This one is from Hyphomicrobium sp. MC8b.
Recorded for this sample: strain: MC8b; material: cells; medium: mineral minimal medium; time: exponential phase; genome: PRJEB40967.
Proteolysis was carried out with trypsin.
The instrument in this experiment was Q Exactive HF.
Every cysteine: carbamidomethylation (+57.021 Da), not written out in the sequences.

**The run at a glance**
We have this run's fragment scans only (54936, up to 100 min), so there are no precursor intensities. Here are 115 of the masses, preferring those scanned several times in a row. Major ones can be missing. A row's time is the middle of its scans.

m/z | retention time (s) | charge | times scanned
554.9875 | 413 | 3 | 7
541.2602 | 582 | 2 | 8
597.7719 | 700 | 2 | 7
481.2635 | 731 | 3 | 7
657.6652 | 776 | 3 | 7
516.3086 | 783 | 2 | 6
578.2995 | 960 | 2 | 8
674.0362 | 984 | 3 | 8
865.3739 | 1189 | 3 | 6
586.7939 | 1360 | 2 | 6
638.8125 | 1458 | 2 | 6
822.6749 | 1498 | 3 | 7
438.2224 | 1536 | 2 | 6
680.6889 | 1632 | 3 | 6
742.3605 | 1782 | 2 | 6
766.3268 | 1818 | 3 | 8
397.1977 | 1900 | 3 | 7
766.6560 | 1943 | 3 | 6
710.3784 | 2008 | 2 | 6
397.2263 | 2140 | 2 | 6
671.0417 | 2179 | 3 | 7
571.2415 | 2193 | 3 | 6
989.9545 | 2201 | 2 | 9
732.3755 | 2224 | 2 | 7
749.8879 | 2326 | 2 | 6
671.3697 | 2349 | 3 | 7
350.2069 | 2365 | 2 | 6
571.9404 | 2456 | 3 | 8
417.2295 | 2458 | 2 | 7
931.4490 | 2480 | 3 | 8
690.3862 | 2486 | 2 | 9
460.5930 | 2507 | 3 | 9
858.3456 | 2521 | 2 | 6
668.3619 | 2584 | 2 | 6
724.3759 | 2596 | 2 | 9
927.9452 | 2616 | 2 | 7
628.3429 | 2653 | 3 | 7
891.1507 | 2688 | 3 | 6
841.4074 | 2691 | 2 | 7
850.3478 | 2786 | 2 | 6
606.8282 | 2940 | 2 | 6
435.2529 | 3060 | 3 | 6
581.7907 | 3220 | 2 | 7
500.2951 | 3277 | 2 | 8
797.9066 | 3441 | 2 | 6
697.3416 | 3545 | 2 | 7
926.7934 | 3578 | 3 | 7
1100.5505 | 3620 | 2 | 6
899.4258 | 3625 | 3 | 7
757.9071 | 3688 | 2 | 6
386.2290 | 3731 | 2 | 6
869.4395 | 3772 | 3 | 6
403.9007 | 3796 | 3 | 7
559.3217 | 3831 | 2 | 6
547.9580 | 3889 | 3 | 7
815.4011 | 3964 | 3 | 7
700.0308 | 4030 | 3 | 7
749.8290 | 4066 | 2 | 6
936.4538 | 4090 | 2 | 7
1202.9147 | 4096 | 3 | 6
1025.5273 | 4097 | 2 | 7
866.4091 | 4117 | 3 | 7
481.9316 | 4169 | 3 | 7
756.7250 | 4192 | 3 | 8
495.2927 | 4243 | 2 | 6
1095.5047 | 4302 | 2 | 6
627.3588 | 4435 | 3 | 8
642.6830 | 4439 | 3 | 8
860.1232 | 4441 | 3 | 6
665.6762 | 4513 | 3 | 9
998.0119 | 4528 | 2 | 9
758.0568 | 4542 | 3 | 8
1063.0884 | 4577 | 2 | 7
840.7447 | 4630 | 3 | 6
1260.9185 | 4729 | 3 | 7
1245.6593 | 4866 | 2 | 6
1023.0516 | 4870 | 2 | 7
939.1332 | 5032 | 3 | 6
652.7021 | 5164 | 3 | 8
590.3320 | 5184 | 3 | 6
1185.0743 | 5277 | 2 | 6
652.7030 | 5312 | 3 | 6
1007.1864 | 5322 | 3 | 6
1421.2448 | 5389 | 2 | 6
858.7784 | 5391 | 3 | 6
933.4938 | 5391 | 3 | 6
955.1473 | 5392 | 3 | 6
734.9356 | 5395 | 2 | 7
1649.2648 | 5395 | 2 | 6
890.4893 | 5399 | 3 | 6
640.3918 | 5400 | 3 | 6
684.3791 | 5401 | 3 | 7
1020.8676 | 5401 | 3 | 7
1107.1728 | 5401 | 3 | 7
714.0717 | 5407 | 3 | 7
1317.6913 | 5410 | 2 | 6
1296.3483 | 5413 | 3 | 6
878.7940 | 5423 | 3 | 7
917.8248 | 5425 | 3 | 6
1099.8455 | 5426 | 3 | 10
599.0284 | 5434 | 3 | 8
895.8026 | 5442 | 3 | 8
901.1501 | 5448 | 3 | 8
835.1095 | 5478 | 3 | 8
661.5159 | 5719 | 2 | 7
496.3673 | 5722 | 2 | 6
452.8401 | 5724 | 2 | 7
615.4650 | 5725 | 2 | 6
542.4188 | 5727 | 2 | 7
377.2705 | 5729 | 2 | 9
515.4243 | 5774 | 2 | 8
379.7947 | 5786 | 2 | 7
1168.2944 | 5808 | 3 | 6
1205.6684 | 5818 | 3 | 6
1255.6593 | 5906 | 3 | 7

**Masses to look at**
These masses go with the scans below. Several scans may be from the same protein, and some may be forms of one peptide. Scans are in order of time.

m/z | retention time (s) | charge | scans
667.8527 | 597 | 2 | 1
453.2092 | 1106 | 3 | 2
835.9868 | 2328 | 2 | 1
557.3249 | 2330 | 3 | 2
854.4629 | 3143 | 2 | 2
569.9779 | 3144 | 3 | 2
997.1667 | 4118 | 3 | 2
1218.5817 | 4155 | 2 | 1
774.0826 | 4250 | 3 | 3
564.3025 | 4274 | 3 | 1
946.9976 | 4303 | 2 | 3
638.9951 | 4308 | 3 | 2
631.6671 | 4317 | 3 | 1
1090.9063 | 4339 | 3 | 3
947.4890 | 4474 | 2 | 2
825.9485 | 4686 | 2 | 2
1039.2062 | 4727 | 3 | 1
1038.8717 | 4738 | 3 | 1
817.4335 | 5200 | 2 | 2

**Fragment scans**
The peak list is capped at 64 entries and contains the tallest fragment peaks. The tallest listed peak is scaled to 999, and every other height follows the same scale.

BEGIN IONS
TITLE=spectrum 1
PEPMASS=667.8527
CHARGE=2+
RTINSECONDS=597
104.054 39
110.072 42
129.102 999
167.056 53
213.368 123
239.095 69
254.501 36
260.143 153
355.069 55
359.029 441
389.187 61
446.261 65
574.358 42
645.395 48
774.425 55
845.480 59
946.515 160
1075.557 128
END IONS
Candidate: MKETAEAKLGEK
Conf.: confident
Protein: Chaperone protein DnaK (dnaK, A0A1I7NT71, Hyphomicrobium facile)
Annotated peaks: 129.10 [y1-H2O] | 946.52 [y9] | 260.14 [b2] | 1075.56 [y10] | 446.26 [y4] | 389.19 [b3] | 845.48 [y8] | 774.43 [y7] | 645.40 [y6] | 574.36 [y5] | 104.05 [immonium M]

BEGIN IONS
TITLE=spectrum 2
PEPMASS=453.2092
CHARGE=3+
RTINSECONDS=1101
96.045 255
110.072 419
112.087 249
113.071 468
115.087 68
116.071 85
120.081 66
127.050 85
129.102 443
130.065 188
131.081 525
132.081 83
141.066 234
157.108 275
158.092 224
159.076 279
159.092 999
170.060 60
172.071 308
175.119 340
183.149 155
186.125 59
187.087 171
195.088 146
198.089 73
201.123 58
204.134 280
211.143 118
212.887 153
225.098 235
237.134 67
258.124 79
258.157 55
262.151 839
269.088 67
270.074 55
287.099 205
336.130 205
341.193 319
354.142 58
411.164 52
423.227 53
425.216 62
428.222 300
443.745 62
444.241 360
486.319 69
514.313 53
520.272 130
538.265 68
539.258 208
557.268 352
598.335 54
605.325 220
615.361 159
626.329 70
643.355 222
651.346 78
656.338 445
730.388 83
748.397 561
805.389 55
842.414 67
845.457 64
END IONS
Candidate: GTNGDAWVESHGK
Conf.: confident
Protein: a variant or close relative of Chaperone protein DnaK (dnaK, A0A1I7NT71, Hyphomicrobium facile)
Annotated peaks: 159.09 [immonium W] | 131.08 [a2] | 656.34 [y6] | 129.10 [y1-H2O] | 110.07 [immonium H] | 557.27 [y5] | 341.19 [y3] | 428.22 [y4] | 204.13 [y2] | 159.08 [b2] | 141.07 [b2-H2O] | 539.26 [y5-H2O] | 287.10 [internal NGD] | 336.13 [internal ESH-H2O] | 842.41 [y7] | 186.13 [y2-H2O] | 354.14 [internal ESH] | 411.16 [internal ESHG]

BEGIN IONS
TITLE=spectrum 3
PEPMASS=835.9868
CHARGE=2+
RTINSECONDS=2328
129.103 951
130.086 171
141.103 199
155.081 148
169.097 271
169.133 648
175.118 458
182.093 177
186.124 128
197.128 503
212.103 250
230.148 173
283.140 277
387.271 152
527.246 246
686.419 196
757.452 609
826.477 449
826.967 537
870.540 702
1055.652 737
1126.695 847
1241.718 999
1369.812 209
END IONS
Candidate: QATKDAGKIAGLEVLR at M+1
Conf.: confident
Protein: a variant or close relative of Chaperone protein DnaK (dnaK, A0A1I7NT71, Hyphomicrobium facile)
Annotated peaks: 1241.72 [y12] | 1126.70 [y11] | 1055.65 [y10] | 870.54 [y8] | 757.45 [y7] | 826.97 [p-NH3²⁺] | 175.12 [y1] | 826.48 [p-H2O²⁺] | 283.14 [b3-H2O] | 527.25 [b5-NH3] | 1369.81 [y13] | 686.42 [y6] | 182.09 [b2-H2O] | 230.15 [internal TK] | 387.27 [y3] | 186.12 [internal GK]

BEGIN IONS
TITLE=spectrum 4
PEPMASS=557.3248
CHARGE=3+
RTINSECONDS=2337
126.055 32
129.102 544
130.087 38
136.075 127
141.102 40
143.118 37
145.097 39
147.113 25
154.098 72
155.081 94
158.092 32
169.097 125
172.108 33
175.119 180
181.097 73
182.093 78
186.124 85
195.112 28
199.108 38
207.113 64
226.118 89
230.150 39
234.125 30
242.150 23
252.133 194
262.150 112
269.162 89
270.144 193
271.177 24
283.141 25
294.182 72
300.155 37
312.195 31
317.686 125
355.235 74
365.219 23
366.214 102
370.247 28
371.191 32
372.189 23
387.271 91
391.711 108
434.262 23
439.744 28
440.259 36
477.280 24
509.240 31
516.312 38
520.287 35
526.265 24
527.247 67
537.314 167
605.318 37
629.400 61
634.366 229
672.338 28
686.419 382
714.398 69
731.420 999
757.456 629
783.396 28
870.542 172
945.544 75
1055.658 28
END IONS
Candidate: QATKDAGKIAGLEVLR
Conf.: confident
Protein: a variant or close relative of Chaperone protein DnaK (dnaK, A0A1I7NT71, Hyphomicrobium facile)
Annotated peaks: 757.46 [y7] | 686.42 [y6] | 175.12 [y1] | 870.54 [y8] | 391.71 [b8-H2O²⁺] | 387.27 [y3] | 182.09 [b2-H2O] | 355.24 [internal IAGL] | 527.25 [b5-NH3] | 629.40 [y5] | 516.31 [y4] | 300.16 [internal GLE] | 172.11 [a2] | 158.09 [y1-NH3] | 371.19 [internal AGLE] | 783.40 [b8-NH3] | 370.25 [y3-NH3] | 672.34 [b7] | 1055.66 [y10] | 283.14 [b3-H2O] | 271.18 [y2-NH3] | 526.27 [b5-H2O] | 372.19 [internal KDAG] | 242.15 [internal IAG]

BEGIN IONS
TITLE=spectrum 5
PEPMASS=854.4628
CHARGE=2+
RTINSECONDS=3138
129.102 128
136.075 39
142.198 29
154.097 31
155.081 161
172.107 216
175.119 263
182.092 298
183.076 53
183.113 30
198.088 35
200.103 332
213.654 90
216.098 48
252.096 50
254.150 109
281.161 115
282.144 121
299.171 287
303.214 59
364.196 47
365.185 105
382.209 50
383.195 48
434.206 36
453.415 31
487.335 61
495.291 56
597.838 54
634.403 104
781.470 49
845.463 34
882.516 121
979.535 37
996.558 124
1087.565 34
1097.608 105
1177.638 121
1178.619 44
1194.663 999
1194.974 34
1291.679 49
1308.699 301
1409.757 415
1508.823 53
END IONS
Candidate: QAVTNPTNTFFAIKR
Conf.: confident
Protein: Chaperone protein DnaK (dnaK, A0A1I7NT71, Hyphomicrobium facile)
Annotated peaks: 1194.66 [y10] | 1409.76 [y12] | 200.10 [b2] | 1308.70 [y11] | 182.09 [b2-H2O] | 299.17 [b3] | 175.12 [y1] | 172.11 [a2] | 996.56 [y8] | 1177.64 [y10-NH3] | 882.52 [y7] | 282.14 [b3-NH3] | 281.16 [b3-H2O] | 1097.61 [y9] | 634.40 [y5] | 487.34 [y4] | 303.21 [y2] | 597.84 [y10²⁺] | 183.08 [b2-NH3] | 1508.82 [y13] | 382.21 [b4-H2O] | 781.47 [y6] | 1291.68 [y11-NH3] | 383.20 [b4-NH3] | 216.10 [internal TN] | 979.54 [y8-NH3] | 198.09 [internal TN-H2O] | 845.46 [p-H2O²⁺]

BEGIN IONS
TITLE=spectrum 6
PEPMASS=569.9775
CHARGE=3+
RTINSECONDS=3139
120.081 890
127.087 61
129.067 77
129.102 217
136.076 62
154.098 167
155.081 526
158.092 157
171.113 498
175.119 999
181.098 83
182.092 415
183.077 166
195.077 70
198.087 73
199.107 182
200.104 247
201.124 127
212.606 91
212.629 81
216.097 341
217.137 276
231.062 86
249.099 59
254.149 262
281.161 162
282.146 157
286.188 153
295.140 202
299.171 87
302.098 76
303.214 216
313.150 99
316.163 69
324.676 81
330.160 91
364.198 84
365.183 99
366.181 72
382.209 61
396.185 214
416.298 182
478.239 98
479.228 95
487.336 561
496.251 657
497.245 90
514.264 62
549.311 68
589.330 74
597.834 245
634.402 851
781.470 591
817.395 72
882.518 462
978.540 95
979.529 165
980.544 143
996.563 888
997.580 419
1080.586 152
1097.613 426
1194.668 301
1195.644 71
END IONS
Same neutral mass as scan 5, at another charge and at about the same time. Shared peaks include scan 5's y4, y5, y6, y7, y8, y9, y10 and y10²⁺.
Candidate: QAVTNPTNTFFAIKR
Conf.: confident
Protein: Chaperone protein DnaK (dnaK, A0A1I7NT71, Hyphomicrobium facile)
Annotated peaks: 175.12 [y1] | 120.08 [immonium F] | 996.56 [y8] | 634.40 [y5] | 496.25 [b5-H2O] | 781.47 [y6] | 487.34 [y4] | 171.11 [internal AV] | 882.52 [y7] | 1097.61 [y9] | 182.09 [b2-H2O] | 216.10 [internal TN] | 1194.67 [y10] | 200.10 [b2] | 597.83 [y10²⁺] | 303.21 [y2] | 295.14 [internal TNP-H2O] | 199.11 [internal PT] | 416.30 [y3] | 183.08 [b2-NH3] | 979.53 [y8-NH3] | 281.16 [b3-H2O] | 158.09 [y1-NH3] | 282.15 [b3-NH3] | 286.19 [y2-NH3] | 1080.59 [y9-NH3] | 201.12 [internal VT] | 313.15 [internal TNP] | 978.54 [y8-H2O] | 299.17 [b3] | 181.10 [internal PT-H2O] | 589.33 [y10-NH3²⁺] | 198.09 [internal TN-H2O] | 366.18 [internal FFA] | 549.31 [y9²⁺] | 514.26 [b5] | 382.21 [b4-H2O]

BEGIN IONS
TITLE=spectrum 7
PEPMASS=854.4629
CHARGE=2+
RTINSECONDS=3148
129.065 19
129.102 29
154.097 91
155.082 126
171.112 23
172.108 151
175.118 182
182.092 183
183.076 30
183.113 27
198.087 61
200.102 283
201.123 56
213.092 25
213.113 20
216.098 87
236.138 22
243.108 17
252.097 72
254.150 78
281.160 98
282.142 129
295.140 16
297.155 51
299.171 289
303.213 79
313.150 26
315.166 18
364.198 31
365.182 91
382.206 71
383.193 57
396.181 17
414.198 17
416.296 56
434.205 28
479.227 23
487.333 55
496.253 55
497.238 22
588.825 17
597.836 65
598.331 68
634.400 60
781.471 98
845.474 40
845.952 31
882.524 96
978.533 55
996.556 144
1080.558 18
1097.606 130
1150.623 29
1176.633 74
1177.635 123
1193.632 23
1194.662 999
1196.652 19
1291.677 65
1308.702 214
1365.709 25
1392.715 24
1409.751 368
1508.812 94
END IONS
Same precursor as scan 5 and at about the same time. The peaks in common include scan 5's y7, y8, y9, y10, y10²⁺, y11, y12 and y13.
Candidate: QAVTNPTNTFFAIKR
Conf.: confident
Protein: Chaperone protein DnaK (dnaK, A0A1I7NT71, Hyphomicrobium facile)
Annotated peaks: 1194.66 [y10] | 1409.75 [y12] | 299.17 [b3] | 200.10 [b2] | 1308.70 [y11] | 182.09 [b2-H2O] | 175.12 [y1] | 172.11 [a2] | 996.56 [y8] | 1097.61 [y9] | 282.14 [b3-NH3] | 1177.64 [y10-NH3] | 281.16 [b3-H2O] | 781.47 [y6] | 882.52 [y7] | 1508.81 [y13] | 216.10 [internal TN] | 303.21 [y2] | 382.21 [b4-H2O] | 597.84 [y10²⁺] | 1291.68 [y11-NH3] | 198.09 [internal TN-H2O] | 634.40 [y5] | 383.19 [b4-NH3] | 416.30 [y3] | 201.12 [internal VT] | 496.25 [b5-H2O] | 487.33 [y4] | 297.16 [internal VTN-H2O] | 845.95 [p-NH3²⁺] | 183.08 [b2-NH3] | 183.11 [internal VT-H2O] | 313.15 [internal TNP] | 1392.72 [y12-NH3] | 171.11 [internal AV] | 497.24 [b5-NH3] | 315.17 [internal VTN] | 588.83 [y10-H2O²⁺] | 414.20 [internal TNPT] | 295.14 [internal TNP-H2O]

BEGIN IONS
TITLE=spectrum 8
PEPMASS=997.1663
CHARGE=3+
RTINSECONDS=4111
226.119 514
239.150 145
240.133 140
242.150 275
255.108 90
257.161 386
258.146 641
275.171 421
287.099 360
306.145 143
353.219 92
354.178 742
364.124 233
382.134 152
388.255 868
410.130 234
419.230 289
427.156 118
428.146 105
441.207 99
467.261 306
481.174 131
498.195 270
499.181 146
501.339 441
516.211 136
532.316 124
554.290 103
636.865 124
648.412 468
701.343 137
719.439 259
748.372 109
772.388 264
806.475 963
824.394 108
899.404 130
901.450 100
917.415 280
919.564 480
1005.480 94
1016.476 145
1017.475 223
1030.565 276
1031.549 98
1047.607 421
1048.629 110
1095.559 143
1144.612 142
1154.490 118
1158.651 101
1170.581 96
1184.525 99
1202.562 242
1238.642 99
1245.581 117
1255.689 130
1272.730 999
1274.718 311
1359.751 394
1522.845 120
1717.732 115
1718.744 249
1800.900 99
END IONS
Candidate: GTNGDAWVESHGKQYSPQQISAFILQK
Conf.: confident
Protein: a variant or close relative of Chaperone protein DnaK (dnaK, A0A1I7NT71, Hyphomicrobium facile)
Annotated peaks: 1272.73 [y11] | 806.48 [y7] | 388.26 [y3] | 354.18 [internal PQQ] | 258.15 [y2-NH3] | 226.12 [internal PQ] | 919.56 [y8] | 648.41 [y5] | 501.34 [y4] | 1047.61 [y9] | 275.17 [y2] | 1359.75 [y12] | 257.16 [y2-H2O] | 287.10 [internal NGD] | 467.26 [internal PQQI] | 419.23 [internal ISAF] | 1030.57 [y18²⁺] | 242.15 [internal QI] | 498.20 [b6-H2O] | 719.44 [y6] | 499.18 [b6-NH3] | 306.15 [internal SAF] | 1144.61 [y20²⁺] | 516.21 [b6] | 1255.69 [y11-NH3] | 899.40 [b17-NH3²⁺] | 636.87 [y11²⁺] | 1522.85 [y13] | 1154.49 [b11] | 427.16 [b5-H2O] | 1717.73 [b16] | 428.15 [b5-NH3] | 554.29 [internal PQQIS] | 1158.65 [y10-NH3] | 441.21 [internal SPQQ] | 255.11 [b3-H2O]

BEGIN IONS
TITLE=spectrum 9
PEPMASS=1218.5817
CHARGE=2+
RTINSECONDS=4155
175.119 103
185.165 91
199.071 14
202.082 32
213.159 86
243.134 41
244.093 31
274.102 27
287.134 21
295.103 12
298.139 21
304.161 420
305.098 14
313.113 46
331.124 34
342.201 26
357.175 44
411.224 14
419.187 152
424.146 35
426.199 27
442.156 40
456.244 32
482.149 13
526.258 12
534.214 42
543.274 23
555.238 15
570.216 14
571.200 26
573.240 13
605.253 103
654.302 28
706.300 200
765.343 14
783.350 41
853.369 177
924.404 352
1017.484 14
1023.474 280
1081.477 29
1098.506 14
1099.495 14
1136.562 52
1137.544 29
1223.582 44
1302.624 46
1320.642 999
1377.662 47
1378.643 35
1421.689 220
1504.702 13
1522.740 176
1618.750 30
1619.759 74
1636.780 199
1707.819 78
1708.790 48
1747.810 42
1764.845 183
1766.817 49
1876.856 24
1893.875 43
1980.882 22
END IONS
Candidate: VLENSEGANTTPSIVAFTADDER
Conf.: confident
Protein: Chaperone protein DnaK (dnaK, A0A1I7NT71, Hyphomicrobium facile)
Annotated peaks: 1320.64 [y12] | 304.16 [y2] | 924.40 [y8] | 1023.47 [y9] | 1421.69 [y13] | 706.30 [y6] | 1636.78 [y15] | 1764.85 [y17] | 853.37 [y7] | 1522.74 [y14] | 419.19 [y3] | 175.12 [y1] | 605.25 [y5] | 185.17 [a2] | 213.16 [b2] | 1707.82 [y16] | 1619.76 [y15-NH3] | 1136.56 [y10] | 313.11 [internal ENS-H2O] | 1302.62 [y12-H2O] | 1223.58 [y11] | 357.18 [internal LEN] | 1893.88 [y18] | 1747.81 [y17-NH3] | 534.21 [y4] | 243.13 [internal LE] | 783.35 [b8-NH3] | 331.12 [internal ENS] | 202.08 [internal NS] | 456.24 [b4] | 244.09 [internal EN] | 654.30 [b6-H2O] | 274.10 [internal SEG] | 342.20 [b3] | 1876.86 [y18-NH3] | 543.27 [b5] | 287.13 [y2-NH3] | 1098.51 [b11-H2O] | 1099.50 [b11-NH3]

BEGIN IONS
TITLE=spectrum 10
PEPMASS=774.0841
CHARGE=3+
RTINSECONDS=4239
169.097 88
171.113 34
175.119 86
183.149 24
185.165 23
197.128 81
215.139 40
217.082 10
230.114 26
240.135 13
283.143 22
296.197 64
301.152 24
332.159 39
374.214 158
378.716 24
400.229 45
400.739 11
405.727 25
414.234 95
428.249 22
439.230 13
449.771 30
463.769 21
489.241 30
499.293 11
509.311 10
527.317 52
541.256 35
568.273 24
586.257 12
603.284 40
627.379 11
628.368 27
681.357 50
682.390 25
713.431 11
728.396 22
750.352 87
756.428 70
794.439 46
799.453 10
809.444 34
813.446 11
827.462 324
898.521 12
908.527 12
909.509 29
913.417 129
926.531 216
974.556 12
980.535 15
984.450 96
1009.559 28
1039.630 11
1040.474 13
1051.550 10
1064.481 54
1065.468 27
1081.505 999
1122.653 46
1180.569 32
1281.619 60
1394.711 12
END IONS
Candidate: LGEKVTQAVITVPAYFNDAQR
Conf.: confident
Protein: Chaperone protein DnaK (dnaK, A0A1I7NT71, Hyphomicrobium facile)
Annotated peaks: 1081.51 [y9] | 827.46 [b8] | 926.53 [b9] | 374.21 [y3] | 913.42 [y7] | 984.45 [y8] | 414.23 [b8²⁺] | 169.10 [internal PA] | 750.35 [y6] | 175.12 [y1] | 197.13 [internal VP] | 756.43 [b7] | 1281.62 [y11] | 1064.48 [y9-NH3] | 527.32 [b5] | 1122.65 [b11-H2O] | 603.28 [y5] | 215.14 [internal IT] | 332.16 [internal PAY] | 541.26 [y9²⁺] | 809.44 [b8-H2O] | 171.11 [b2] | 1180.57 [y10] | 489.24 [y4] | 909.51 [b9-NH3] | 628.37 [b6] | 230.11 [internal TQ] | 301.15 [internal TQA] | 378.72 [b7²⁺] | 428.25 [b4] | 463.77 [b9²⁺] | 586.26 [y5-NH3] | 908.53 [b9-H2O] | 1394.71 [y12] | 509.31 [b5-H2O]

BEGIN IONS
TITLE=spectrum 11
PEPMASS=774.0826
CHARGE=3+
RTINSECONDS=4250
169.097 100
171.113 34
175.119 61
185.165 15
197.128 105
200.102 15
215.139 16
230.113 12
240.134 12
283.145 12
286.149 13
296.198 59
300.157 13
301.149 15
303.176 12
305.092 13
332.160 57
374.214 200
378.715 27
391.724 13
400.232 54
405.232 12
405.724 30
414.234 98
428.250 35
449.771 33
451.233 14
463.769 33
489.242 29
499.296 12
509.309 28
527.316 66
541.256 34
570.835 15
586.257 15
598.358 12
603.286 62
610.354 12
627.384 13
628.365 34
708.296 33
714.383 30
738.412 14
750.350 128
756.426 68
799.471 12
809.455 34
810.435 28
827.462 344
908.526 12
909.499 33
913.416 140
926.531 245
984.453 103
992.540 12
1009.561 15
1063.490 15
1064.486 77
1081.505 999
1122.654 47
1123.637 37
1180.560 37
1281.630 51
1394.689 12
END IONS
The same precursor as scan 10 and at about the same time. The peaks in common include scan 10's y4, y5, y6, y7, y8, y9, y9²⁺ and y11.
Candidate: LGEKVTQAVITVPAYFNDAQR
Conf.: confident
Protein: Chaperone protein DnaK (dnaK, A0A1I7NT71, Hyphomicrobium facile)
Annotated peaks: 1081.51 [y9] | 827.46 [b8] | 926.53 [b9] | 374.21 [y3] | 913.42 [y7] | 750.35 [y6] | 197.13 [internal VP] | 984.45 [y8] | 169.10 [internal PA] | 414.23 [b8²⁺] | 1064.49 [y9-NH3] | 756.43 [b7] | 527.32 [b5] | 603.29 [y5] | 175.12 [y1] | 332.16 [internal PAY] | 1281.63 [y11] | 1122.65 [b11-H2O] | 1123.64 [b11-NH3] | 428.25 [b4] | 628.37 [b6] | 541.26 [y9²⁺] | 809.46 [b8-H2O] | 171.11 [b2] | 708.30 [internal PAYFND] | 463.77 [b9²⁺] | 909.50 [b9-NH3] | 405.72 [b8-NH3²⁺] | 489.24 [y4] | 509.31 [b5-H2O] | 810.44 [b8-NH3] | 378.72 [b7²⁺] | 215.14 [internal IT] | 570.84 [b11²⁺] | 1063.49 [y9-H2O] | 200.10 [internal QA] | 301.15 [internal TQA] | 586.26 [y5-NH3] | 738.41 [b7-H2O] | 300.16 [b3] | 286.15 [y2-NH3] | 908.53 [b9-H2O] | 230.11 [internal TQ] | 799.47 [a8] | 610.35 [b6-H2O] | 405.23 [b8-H2O²⁺] | 303.18 [y2]

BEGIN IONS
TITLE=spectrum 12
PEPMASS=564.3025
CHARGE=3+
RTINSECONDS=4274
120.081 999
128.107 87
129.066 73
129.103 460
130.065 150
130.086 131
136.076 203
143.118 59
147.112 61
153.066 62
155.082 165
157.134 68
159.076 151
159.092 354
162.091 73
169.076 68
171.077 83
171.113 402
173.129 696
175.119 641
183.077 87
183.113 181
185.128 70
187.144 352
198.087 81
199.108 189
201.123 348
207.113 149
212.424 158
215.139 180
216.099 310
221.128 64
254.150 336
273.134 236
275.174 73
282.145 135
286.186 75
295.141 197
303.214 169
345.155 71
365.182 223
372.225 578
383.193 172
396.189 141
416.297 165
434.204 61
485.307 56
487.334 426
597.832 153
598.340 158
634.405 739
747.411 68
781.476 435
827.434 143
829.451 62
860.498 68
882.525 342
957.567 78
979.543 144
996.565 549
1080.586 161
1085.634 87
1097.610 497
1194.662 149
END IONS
Compared with scan 6, the neutral mass is about 17.02 Da lighter. The peaks in common include scan 6's y4, y5, y6, y7, y8, y9, y10 and y10²⁺. Moved by the same mass: that scan's b2 to 183.08, b3 to 282.15.
Candidate: [Gln->pyro-Glu]-QAVTNPTNTFFAIKR
Conf.: confident
Protein: Chaperone protein DnaK (dnaK, A0A1I7NT71, Hyphomicrobium facile)
Annotated peaks: 120.08 [immonium F] | 634.41 [y5] | 173.13 [internal VT-CO] | 175.12 [y1] | 996.57 [y8] | 1097.61 [y9] | 781.48 [y6] | 487.33 [y4] | 171.11 [internal AV] | 201.12 [internal VT] | 882.53 [y7] | 254.15 [a3] | 216.10 [internal TN] | 365.18 [b4-H2O] | 199.11 [internal PT] | 183.11 [internal VT-H2O] | 383.19 [b4] | 303.21 [y2] | 416.30 [y3] | 155.08 [a2] | 1080.59 [y9-NH3] | 598.34 [y10²⁺ isotope] | 597.83 [y10²⁺] | 1194.66 [y10] | 979.54 [y8-NH3] | 396.19 [internal TFF] | 282.15 [b3] | 183.08 [b2] | 198.09 [internal TN-H2O] | 286.19 [y2-NH3] | 185.13 [internal AI] | 157.13 [internal AI-CO] | 143.12 [internal AV-CO]

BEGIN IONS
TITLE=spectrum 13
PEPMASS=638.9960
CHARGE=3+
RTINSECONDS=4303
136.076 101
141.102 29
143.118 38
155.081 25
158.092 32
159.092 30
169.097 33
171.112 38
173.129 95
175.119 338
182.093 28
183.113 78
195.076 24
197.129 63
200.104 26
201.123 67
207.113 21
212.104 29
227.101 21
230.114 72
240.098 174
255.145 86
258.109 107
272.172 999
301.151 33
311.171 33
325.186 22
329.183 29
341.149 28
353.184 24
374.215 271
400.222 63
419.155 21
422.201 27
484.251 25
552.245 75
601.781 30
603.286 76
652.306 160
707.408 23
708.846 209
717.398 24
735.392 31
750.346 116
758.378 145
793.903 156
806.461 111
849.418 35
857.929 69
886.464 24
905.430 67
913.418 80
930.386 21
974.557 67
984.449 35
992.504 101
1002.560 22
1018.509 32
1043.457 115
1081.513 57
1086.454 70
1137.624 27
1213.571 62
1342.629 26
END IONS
Candidate: no reliable match

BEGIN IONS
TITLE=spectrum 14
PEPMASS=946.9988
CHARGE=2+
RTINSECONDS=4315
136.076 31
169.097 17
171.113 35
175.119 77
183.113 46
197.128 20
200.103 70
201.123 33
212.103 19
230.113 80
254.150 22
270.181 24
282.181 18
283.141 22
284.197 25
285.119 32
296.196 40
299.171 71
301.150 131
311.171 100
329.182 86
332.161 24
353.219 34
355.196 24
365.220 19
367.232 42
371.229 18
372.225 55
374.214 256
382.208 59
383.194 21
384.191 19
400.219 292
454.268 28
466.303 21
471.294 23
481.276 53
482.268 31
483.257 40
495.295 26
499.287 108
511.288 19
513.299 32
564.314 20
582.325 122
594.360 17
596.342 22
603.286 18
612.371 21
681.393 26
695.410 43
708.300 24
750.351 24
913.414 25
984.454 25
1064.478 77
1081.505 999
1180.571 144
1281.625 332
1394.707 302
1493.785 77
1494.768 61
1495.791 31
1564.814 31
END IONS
Compared with scan 11, this peptide measures about 427.24 Da lighter. Recurring here: that scan's y1, y3, y5, y6, y7, y8, y9 and y11. Shifted by that mass: scan 11's b6 to 201.12 (b2 here), b7 to 329.18 (b3 here), b8 to 400.22 (b4 here), b9 to 499.29 (b5 here).
Candidate: VTQAVITVPAYFNDAQR
Conf.: confident
Protein: Chaperone protein DnaK (dnaK, A0A1I7NT71, Hyphomicrobium facile)
Annotated peaks: 1081.51 [y9] | 1281.63 [y11] | 1394.71 [y12] | 400.22 [b4] | 374.21 [y3] | 1180.57 [y10] | 301.15 [internal TQA] | 499.29 [b5] | 311.17 [b3-H2O] | 329.18 [b3] | 230.11 [internal TQ] | 1064.48 [y9-NH3] | 175.12 [y1] | 1493.79 [y13] | 299.17 [internal QAV] | 200.10 [internal QA] | 382.21 [b4-H2O] | 372.23 [a4] | 481.28 [b5-H2O] | 183.11 [b2-H2O] | 695.41 [b7-H2O] | 171.11 [internal AV] | 201.12 [b2] | 136.08 [immonium Y] | 1564.81 [y14] | 284.20 [internal AVI] | 913.41 [y7] | 984.45 [y8] | 750.35 [y6] | 332.16 [internal PAY] | 708.30 [internal PAYFND] | 471.29 [a5] | 283.14 [internal TQA-H2O] | 383.19 [b4-NH3] | 612.37 [b6] | 197.13 [internal VP] | 212.10 [internal TQ-H2O] | 603.29 [y5] | 594.36 [b6-H2O] | 169.10 [internal PA]

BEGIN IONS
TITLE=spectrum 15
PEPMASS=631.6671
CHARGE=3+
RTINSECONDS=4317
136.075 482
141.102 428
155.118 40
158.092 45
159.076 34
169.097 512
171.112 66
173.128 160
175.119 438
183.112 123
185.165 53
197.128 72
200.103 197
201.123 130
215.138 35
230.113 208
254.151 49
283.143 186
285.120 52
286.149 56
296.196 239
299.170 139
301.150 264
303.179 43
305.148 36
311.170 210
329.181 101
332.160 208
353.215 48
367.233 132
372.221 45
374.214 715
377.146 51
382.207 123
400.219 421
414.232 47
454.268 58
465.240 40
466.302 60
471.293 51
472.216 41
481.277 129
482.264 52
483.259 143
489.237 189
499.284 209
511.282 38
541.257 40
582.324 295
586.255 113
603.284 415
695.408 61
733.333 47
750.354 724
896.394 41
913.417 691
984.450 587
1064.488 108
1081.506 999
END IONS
The same neutral mass as scan 14, at another charge and at about the same time. The peaks in common include scan 14's b5, y1, y3, y5, y6, y7, y8 and y9.
Candidate: VTQAVITVPAYFNDAQR
Conf.: confident
Protein: Chaperone protein DnaK (dnaK, A0A1I7NT71, Hyphomicrobium facile)
Annotated peaks: 1081.51 [y9] | 750.35 [y6] | 374.21 [y3] | 913.42 [y7] | 984.45 [y8] | 169.10 [internal PA] | 136.08 [immonium Y] | 175.12 [y1] | 141.10 [internal PA-CO] | 400.22 [b4] | 603.28 [y5] | 301.15 [internal TQA] | 311.17 [b3-H2O] | 499.28 [b5] | 230.11 [internal TQ] | 332.16 [internal PAY] | 200.10 [internal QA] | 489.24 [y4] | 173.13 [a2] | 299.17 [internal QAV] | 201.12 [b2] | 481.28 [b5-H2O] | 183.11 [b2-H2O] | 382.21 [b4-H2O] | 586.26 [y5-NH3] | 1064.49 [y9-NH3] | 329.18 [b3] | 197.13 [internal VP] | 171.11 [internal AV] | 695.41 [b7-H2O] | 286.15 [y2-NH3] | 482.26 [b5-NH3] | 471.29 [a5] | 377.15 [internal FND] | 733.33 [y6-NH3] | 158.09 [y1-NH3] | 372.22 [a4] | 303.18 [y2] | 472.22 [y4-NH3] | 896.39 [y7-NH3] | 541.26 [y9²⁺] | 215.14 [internal IT]

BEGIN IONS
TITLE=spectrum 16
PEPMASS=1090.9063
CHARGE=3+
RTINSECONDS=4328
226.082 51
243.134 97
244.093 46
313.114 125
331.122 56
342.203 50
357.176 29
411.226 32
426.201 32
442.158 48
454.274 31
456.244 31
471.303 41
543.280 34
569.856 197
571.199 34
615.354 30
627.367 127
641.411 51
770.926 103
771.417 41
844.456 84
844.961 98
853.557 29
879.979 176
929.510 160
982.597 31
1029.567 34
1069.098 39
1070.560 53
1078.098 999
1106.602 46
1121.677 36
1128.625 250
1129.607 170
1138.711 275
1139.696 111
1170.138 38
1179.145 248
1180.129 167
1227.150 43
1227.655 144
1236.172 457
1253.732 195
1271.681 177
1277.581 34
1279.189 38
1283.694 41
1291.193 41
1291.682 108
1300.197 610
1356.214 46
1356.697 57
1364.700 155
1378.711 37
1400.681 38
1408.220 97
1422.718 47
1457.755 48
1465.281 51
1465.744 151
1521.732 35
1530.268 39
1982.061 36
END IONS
Compared with scan 9, this peptide measures about 834.55 Da heavier. The peaks in common include that scan's b3, b4 and b5. Moved by the same mass: scan 9's y2 to 1138.71 (y10 here), y3 to 1253.73 (y11 here).
Candidate: VLENSEGANTTPSIVAFTADDERLVGLPAKR
Conf.: confident
Protein: Chaperone protein DnaK (dnaK, A0A1I7NT71, Hyphomicrobium facile)
Annotated peaks: 1078.10 [y20²⁺] | 1300.20 [y25²⁺] | 1236.17 [y23²⁺] | 1138.71 [y10] | 1128.63 [y21²⁺] | 1179.15 [y22²⁺] | 569.86 [y10²⁺] | 1253.73 [y11] | 1271.68 [y24²⁺] | 879.98 [y16²⁺] | 929.51 [y17²⁺] | 1364.70 [y26²⁺] | 1227.66 [y23-NH3²⁺] | 627.37 [y11²⁺] | 313.11 [internal ENS-H2O] | 1291.68 [y25-NH3²⁺] | 770.93 [y14²⁺] | 844.96 [y15²⁺ isotope] | 243.13 [internal LE] | 1408.22 [y27²⁺] | 844.46 [y15²⁺] | 331.12 [internal ENS] | 226.08 [internal EN-H2O] | 641.41 [y6] | 342.20 [b3] | 244.09 [internal EN] | 1356.21 [y26-NH3²⁺] | 1227.15 [y23-H2O²⁺] | 471.30 [y4] | 1291.19 [y25-H2O²⁺] | 1069.10 [y20-H2O²⁺] | 1170.14 [y22-H2O²⁺] | 1121.68 [y10-NH3] | 543.28 [b5] | 1029.57 [y19²⁺] | 456.24 [b4] | 454.27 [y4-NH3] | 853.56 [y8] | 357.18 [internal LEN]

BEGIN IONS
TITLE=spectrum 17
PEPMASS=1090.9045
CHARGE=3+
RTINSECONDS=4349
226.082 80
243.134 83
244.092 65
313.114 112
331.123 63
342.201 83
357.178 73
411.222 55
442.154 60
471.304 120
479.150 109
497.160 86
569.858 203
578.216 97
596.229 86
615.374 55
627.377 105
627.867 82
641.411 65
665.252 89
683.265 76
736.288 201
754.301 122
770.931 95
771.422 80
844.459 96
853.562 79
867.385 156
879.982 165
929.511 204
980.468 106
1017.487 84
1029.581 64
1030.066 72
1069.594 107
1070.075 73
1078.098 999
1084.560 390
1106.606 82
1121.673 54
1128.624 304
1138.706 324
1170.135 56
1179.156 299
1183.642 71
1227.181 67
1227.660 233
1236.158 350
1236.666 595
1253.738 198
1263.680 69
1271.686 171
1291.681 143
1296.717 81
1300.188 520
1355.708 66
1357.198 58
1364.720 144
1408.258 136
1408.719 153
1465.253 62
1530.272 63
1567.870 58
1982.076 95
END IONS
The same precursor as scan 16 and at about the same time. The peaks in common include scan 16's y19²⁺, y20²⁺, y21²⁺, y22²⁺, y23²⁺, y24²⁺, y25²⁺ and y26²⁺.
Candidate: VLENSEGANTTPSIVAFTADDERLVGLPAKR
Conf.: confident
Protein: Chaperone protein DnaK (dnaK, A0A1I7NT71, Hyphomicrobium facile)
Annotated peaks: 1078.10 [y20²⁺] | 1236.67 [y23²⁺ isotope] | 1300.19 [y25²⁺] | 1236.16 [y23²⁺] | 1138.71 [y10] | 1128.62 [y21²⁺] | 1179.16 [y22²⁺] | 1227.66 [y23-NH3²⁺] | 929.51 [y17²⁺] | 569.86 [y10²⁺] | 1253.74 [y11] | 1271.69 [y24²⁺] | 879.98 [y16²⁺] | 1364.72 [y26²⁺] | 1291.68 [y25-NH3²⁺] | 1408.26 [y27²⁺] | 471.30 [y4] | 313.11 [internal ENS-H2O] | 1069.59 [y20-NH3²⁺] | 627.38 [y11²⁺] | 844.46 [y15²⁺] | 770.93 [y14²⁺] | 243.13 [internal LE] | 342.20 [b3] | 226.08 [internal EN-H2O] | 853.56 [y8] | 357.18 [internal LEN] | 1227.18 [y23-H2O²⁺] | 1355.71 [y26-H2O²⁺] | 641.41 [y6] | 244.09 [internal EN] | 1029.58 [y19²⁺] | 331.12 [internal ENS] | 1465.25 [y28²⁺] | 1170.14 [y22-H2O²⁺] | 1121.67 [y10-NH3]

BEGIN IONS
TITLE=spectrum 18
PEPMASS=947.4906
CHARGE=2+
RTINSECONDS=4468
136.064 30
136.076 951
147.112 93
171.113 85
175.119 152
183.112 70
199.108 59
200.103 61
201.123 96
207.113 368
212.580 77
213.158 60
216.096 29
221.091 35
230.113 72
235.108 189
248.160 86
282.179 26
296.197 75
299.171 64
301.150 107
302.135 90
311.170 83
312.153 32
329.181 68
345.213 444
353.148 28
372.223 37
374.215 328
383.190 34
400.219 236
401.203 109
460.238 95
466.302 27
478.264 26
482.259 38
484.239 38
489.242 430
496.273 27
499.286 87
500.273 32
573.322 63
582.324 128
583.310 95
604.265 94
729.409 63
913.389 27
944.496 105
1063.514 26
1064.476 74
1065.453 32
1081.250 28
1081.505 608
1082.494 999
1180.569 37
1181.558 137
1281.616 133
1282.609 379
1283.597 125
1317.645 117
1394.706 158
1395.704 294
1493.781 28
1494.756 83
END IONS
Relative to scan 14, the neutral mass is about 0.98 Da heavier. The peaks in common include scan 14's b2, b3, b4, b5, y1 and y3. Moved by the same mass: scan 14's y5 to 604.27, y9 to 1082.49, y10 to 1181.56, y11 to 1282.61, y12 to 1395.70.
Candidate: VTQAVITVPAYFN[Deamidated]DAQR
Conf.: confident
Protein: Chaperone protein DnaK (dnaK, A0A1I7NT71, Hyphomicrobium facile)
Annotated peaks: 1082.49 [y9] | 136.08 [immonium Y] | 489.24 [y4] | 1282.61 [y11] | 207.11 [internal AY-CO] | 374.22 [y3] | 1395.70 [y12] | 400.22 [b4] | 235.11 [internal AY] | 175.12 [y1] | 1181.56 [y10] | 301.15 [internal TQA] | 201.12 [b2] | 604.27 [y5] | 499.29 [b5] | 171.11 [internal AV] | 311.17 [b3-H2O] | 1494.76 [y13] | 1064.48 [y9-H2O] | 230.11 [internal TQ] | 183.11 [b2-H2O] | 329.18 [b3] | 299.17 [internal QAV] | 200.10 [internal QA] | 213.16 [internal VI] | 482.26 [b5-NH3] | 372.22 [a4] | 383.19 [b4-NH3] | 312.15 [b3-NH3] | 1065.45 [y9-NH3]

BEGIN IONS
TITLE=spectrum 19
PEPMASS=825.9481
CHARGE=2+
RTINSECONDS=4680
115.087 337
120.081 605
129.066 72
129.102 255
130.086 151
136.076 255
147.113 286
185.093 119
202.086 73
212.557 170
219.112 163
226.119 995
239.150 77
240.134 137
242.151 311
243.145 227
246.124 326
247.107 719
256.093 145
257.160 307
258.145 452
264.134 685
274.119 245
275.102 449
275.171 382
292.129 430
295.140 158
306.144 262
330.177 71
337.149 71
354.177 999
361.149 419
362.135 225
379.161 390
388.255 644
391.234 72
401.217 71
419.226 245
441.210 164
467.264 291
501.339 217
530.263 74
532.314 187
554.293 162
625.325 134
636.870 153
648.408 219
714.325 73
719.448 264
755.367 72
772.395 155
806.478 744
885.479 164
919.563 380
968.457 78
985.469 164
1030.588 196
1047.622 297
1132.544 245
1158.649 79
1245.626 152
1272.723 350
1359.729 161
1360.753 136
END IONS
Compared with scan 8, this peptide measures about 1338.60 Da lighter. The peaks in common include scan 8's y4, y5, y6, y7, y8, y9, y11 and y11²⁺.
Candidate: QYSPQQISAFILQK
Conf.: confident
Protein: Chaperone protein DnaK (dnaK, A0A1I7NT71, Hyphomicrobium facile)
Annotated peaks: 354.18 [internal PQQ] | 226.12 [internal PQ] | 806.48 [y7] | 264.13 [a2] | 388.26 [y3] | 120.08 [immonium F] | 258.15 [y2-NH3] | 275.10 [b2-NH3] | 292.13 [b2] | 361.15 [b3-H2O] | 379.16 [b3] | 275.17 [y2] | 919.56 [y8] | 1272.72 [y11] | 242.15 [internal QI] | 257.16 [y2-H2O] | 1047.62 [y9] | 467.26 [internal PQQI] | 147.11 [y1] | 719.45 [y6] | 306.14 [internal SAF] | 129.10 [y1-H2O] | 136.08 [immonium Y] | 1132.54 [b10-H2O] | 274.12 [b2-H2O] | 419.23 [internal ISAF] | 362.14 [b3-NH3] | 648.41 [y5] | 501.34 [y4] | 1030.59 [y9-NH3] | 441.21 [internal SPQQ] | 985.47 [b9-H2O] | 219.11 [internal AF] | 554.29 [internal PQQIS] | 636.87 [y11²⁺] | 1245.63 [b11-H2O] | 130.09 [y1-NH3] | 185.09 [internal SP] | 1158.65 [y10-NH3] | 714.33 [b6-H2O]

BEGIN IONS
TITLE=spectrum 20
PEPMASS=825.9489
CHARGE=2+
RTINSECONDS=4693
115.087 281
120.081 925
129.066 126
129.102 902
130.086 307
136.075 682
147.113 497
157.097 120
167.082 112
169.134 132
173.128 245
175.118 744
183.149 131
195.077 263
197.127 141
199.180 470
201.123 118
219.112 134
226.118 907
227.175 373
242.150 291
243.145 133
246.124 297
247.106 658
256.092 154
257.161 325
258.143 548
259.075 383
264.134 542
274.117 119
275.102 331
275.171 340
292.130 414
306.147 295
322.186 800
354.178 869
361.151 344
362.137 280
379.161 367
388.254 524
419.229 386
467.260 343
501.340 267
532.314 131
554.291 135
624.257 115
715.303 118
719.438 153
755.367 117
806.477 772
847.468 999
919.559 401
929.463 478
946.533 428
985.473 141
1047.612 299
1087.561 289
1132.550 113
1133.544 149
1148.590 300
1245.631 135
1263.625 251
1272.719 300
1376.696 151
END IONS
The same precursor as scan 19 and at about the same time. The peaks in common include that scan's y2, y3, y4, y6, y7, y8, y9 and y11.
Candidate: QYSPQQISAFILQK
Conf.: confident
Protein: Chaperone protein DnaK (dnaK, A0A1I7NT71, Hyphomicrobium facile)
Annotated peaks: 120.08 [immonium F] | 226.12 [internal PQ] | 129.10 [y1-H2O] | 354.18 [internal PQQ] | 806.48 [y7] | 136.08 [immonium Y] | 258.14 [y2-NH3] | 264.13 [a2] | 388.25 [y3] | 147.11 [y1] | 199.18 [internal IL-CO] | 292.13 [b2] | 919.56 [y8] | 419.23 [internal ISAF] | 227.18 [internal IL] | 379.16 [b3] | 361.15 [b3-H2O] | 467.26 [internal PQQI] | 275.17 [y2] | 275.10 [b2-NH3] | 257.16 [y2-H2O] | 130.09 [y1-NH3] | 1272.72 [y11] | 1047.61 [y9] | 306.15 [internal SAF] | 242.15 [internal QI] | 362.14 [b3-NH3] | 501.34 [y4] | 1263.63 [b11] | 173.13 [internal IS-CO] | 719.44 [y6] | 1376.70 [b12] | 1133.54 [b10-NH3] | 985.47 [b9-H2O] | 554.29 [internal PQQIS] | 1245.63 [b11-H2O] | 219.11 [internal AF] | 274.12 [b2-H2O] | 201.12 [internal IS] | 715.30 [b6-NH3] | 1132.55 [b10-H2O]

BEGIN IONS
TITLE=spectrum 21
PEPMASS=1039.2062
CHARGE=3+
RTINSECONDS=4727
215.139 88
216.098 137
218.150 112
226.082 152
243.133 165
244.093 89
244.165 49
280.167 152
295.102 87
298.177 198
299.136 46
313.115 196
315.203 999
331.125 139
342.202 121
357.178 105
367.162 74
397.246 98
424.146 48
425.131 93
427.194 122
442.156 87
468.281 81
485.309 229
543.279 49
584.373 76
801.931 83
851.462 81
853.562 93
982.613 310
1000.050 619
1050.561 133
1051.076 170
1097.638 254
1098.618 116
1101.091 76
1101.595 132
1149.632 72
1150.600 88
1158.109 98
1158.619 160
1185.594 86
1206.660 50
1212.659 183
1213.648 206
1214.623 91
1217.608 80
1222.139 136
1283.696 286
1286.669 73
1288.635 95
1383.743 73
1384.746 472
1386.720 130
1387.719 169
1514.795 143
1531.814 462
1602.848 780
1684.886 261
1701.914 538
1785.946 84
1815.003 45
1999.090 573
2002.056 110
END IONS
Candidate: VLENSEGANTTPSIVAFTADDERLVGLPAK at M+1
Conf.: confident
Protein: Chaperone protein DnaK (dnaK, A0A1I7NT71, Hyphomicrobium facile)
Annotated peaks: 315.20 [y3] | 1602.85 [y15] | 1000.05 [y19²⁺] | 1999.09 [y19] | 1701.91 [y16] | 1384.75 [y13] | 1531.81 [y14] | 982.61 [y9] | 1283.70 [y12] | 1684.89 [y16-NH3] | 1097.64 [y10] | 485.31 [y5] | 298.18 [y3-NH3] | 313.12 [internal ENS-H2O] | 1212.66 [y11] | 243.13 [internal LE] | 1158.62 [y22²⁺ isotope] | 226.08 [internal EN-H2O] | 1514.80 [y14-NH3] | 331.13 [internal ENS] | 216.10 [internal NT] | 1222.14 [y24²⁺] | 1050.56 [y20²⁺] | 1101.60 [y21²⁺ isotope] | 342.20 [b3] | 218.15 [y2] | 357.18 [internal LEN] | 1158.11 [y22²⁺] | 397.25 [internal PSIV] | 853.56 [y8] | 244.09 [internal EN] | 215.14 [internal LE-CO] | 801.93 [y15²⁺] | 851.46 [y16²⁺] | 468.28 [y5-NH3] | 584.37 [y6] | 1101.09 [y21²⁺] | 1286.67 [y25²⁺] | 543.28 [b5] | 1815.00 [y17]

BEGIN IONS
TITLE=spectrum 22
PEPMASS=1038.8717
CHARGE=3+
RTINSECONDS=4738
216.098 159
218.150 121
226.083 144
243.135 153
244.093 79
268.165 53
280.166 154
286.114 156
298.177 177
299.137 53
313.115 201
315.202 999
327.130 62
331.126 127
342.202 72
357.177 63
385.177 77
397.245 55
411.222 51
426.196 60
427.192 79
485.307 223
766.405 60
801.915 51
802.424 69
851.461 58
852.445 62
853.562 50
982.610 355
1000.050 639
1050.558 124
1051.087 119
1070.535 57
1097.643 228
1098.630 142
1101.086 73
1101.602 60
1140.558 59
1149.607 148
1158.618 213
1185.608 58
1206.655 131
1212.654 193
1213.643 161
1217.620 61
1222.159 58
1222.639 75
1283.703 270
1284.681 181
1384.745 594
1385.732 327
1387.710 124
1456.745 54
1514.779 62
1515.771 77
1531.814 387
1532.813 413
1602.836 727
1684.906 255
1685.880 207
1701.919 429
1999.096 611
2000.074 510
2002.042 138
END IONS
Compared with scan 17, the neutral mass is about 156.10 Da lighter. Recurring here: scan 17's b3. Shifted by that mass, divided by the ion's charge: scan 17's y4 to 315.20 (y3 here), y6 to 485.31 (y5 here), y10 to 982.61 (y9 here), y11 to 1097.64 (y10 here), y15²⁺ to 766.41 (y14²⁺ here).
Candidate: VLENSEGANTTPSIVAFTADDERLVGLPAK
Conf.: confident
Protein: Chaperone protein DnaK (dnaK, A0A1I7NT71, Hyphomicrobium facile)
Annotated peaks: 315.20 [y3] | 1602.84 [y15] | 1000.05 [y19²⁺] | 1999.10 [y19] | 1384.75 [y13] | 1701.92 [y16] | 1532.81 [y14 isotope] | 1531.81 [y14] | 982.61 [y9] | 1283.70 [y12] | 1684.91 [y16-NH3] | 1097.64 [y10] | 485.31 [y5] | 313.12 [internal ENS-H2O] | 1212.65 [y11] | 298.18 [y3-NH3] | 1213.64 [y24-NH3²⁺] | 216.10 [internal NT] | 243.14 [internal LE] | 1149.61 [y22-NH3²⁺] | 226.08 [internal EN-H2O] | 331.13 [internal ENS] | 1050.56 [y20²⁺] | 218.15 [y2] | 244.09 [internal EN] | 1515.77 [y14-NH3 isotope] | 1101.09 [y21²⁺] | 342.20 [b3] | 802.42 [y15²⁺ isotope] | 357.18 [internal LEN] | 1514.78 [y14-NH3] | 766.41 [y14²⁺] | 851.46 [y16²⁺] | 1222.16 [y24²⁺] | 397.25 [internal PSIV] | 268.17 [internal GLP] | 801.92 [y15²⁺] | 853.56 [y8]

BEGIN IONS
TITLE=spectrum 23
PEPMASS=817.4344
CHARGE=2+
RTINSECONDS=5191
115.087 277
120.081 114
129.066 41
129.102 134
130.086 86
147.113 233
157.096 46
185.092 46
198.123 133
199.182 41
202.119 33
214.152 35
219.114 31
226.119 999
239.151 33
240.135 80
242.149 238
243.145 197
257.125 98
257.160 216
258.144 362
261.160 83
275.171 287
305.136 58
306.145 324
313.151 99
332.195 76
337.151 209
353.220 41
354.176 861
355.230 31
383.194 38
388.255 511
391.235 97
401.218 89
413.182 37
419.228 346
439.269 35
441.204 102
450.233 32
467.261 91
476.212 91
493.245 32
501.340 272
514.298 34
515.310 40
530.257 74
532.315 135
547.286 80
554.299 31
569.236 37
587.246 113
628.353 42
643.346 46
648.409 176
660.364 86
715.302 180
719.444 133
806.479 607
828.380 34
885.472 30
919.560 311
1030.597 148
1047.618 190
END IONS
Against scan 19, the neutral mass is about 17.03 Da lighter. Shared peaks include scan 19's y2, y3, y4, y5, y6, y7, y8 and y9.
Candidate: [Gln->pyro-Glu]-QYSPQQISAFILQK
Conf.: confident
Protein: Chaperone protein DnaK (dnaK, A0A1I7NT71, Hyphomicrobium facile)
Annotated peaks: 354.18 [internal PQQ] | 806.48 [y7] | 388.26 [y3] | 258.14 [y2-NH3] | 419.23 [internal ISAF] | 306.15 [internal SAF] | 919.56 [y8] | 275.17 [y2] | 501.34 [y4] | 147.11 [y1] | 257.16 [y2-H2O] | 1047.62 [y9] | 715.30 [b6] | 648.41 [y5] | 1030.60 [y9-NH3] | 129.10 [y1-H2O] | 719.44 [y6] | 120.08 [immonium F] | 587.25 [b5] | 313.15 [internal SPQ] | 467.26 [internal PQQI] | 476.21 [internal YSPQ] | 130.09 [y1-NH3] | 332.20 [internal AFI] | 628.35 [y11-NH3²⁺] | 515.31 [y9-H2O²⁺] | 569.24 [b5-H2O] | 828.38 [b7] | 355.23 [internal ILQ]

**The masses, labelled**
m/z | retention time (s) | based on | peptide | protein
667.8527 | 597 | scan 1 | MKETAEAKLGEK | dnaK
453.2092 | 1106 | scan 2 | GTNGDAWVESHGK | a variant or close relative of dnaK
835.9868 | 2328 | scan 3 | QATKDAGKIAGLEVLR at M+1 | a variant or close relative of dnaK
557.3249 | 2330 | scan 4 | QATKDAGKIAGLEVLR | a variant or close relative of dnaK
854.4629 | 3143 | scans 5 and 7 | QAVTNPTNTFFAIKR | dnaK
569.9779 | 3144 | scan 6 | QAVTNPTNTFFAIKR | dnaK
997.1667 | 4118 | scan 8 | GTNGDAWVESHGKQYSPQQISAFILQK | a variant or close relative of dnaK
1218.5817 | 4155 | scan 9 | VLENSEGANTTPSIVAFTADDER | dnaK
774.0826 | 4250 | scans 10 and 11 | LGEKVTQAVITVPAYFNDAQR | dnaK
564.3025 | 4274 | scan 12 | [Gln->pyro-Glu]-QAVTNPTNTFFAIKR | dnaK
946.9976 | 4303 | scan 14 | VTQAVITVPAYFNDAQR | dnaK
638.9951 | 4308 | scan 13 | unknown | -
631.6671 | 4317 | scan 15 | VTQAVITVPAYFNDAQR | dnaK
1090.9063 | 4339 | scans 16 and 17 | VLENSEGANTTPSIVAFTADDERLVGLPAKR | dnaK
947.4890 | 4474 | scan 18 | VTQAVITVPAYFN[Deamidated]DAQR | dnaK
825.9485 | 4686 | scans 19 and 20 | QYSPQQISAFILQK | dnaK
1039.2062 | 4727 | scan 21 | VLENSEGANTTPSIVAFTADDERLVGLPAK at M+1 | dnaK
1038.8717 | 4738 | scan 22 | VLENSEGANTTPSIVAFTADDERLVGLPAK | dnaK
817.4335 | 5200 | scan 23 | [Gln->pyro-Glu]-QYSPQQISAFILQK | dnaK

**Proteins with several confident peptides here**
- Scans 1, 2, 3, 4, 5, 6, 7, 8, 9, 10, 11, 12, 14, 15, 16, 17, 18, 19, 20, 21, 22 and 23: 11 peptides of Chaperone protein DnaK (dnaK, A0A1I7NT71, Hyphomicrobium facile) or of its close relatives.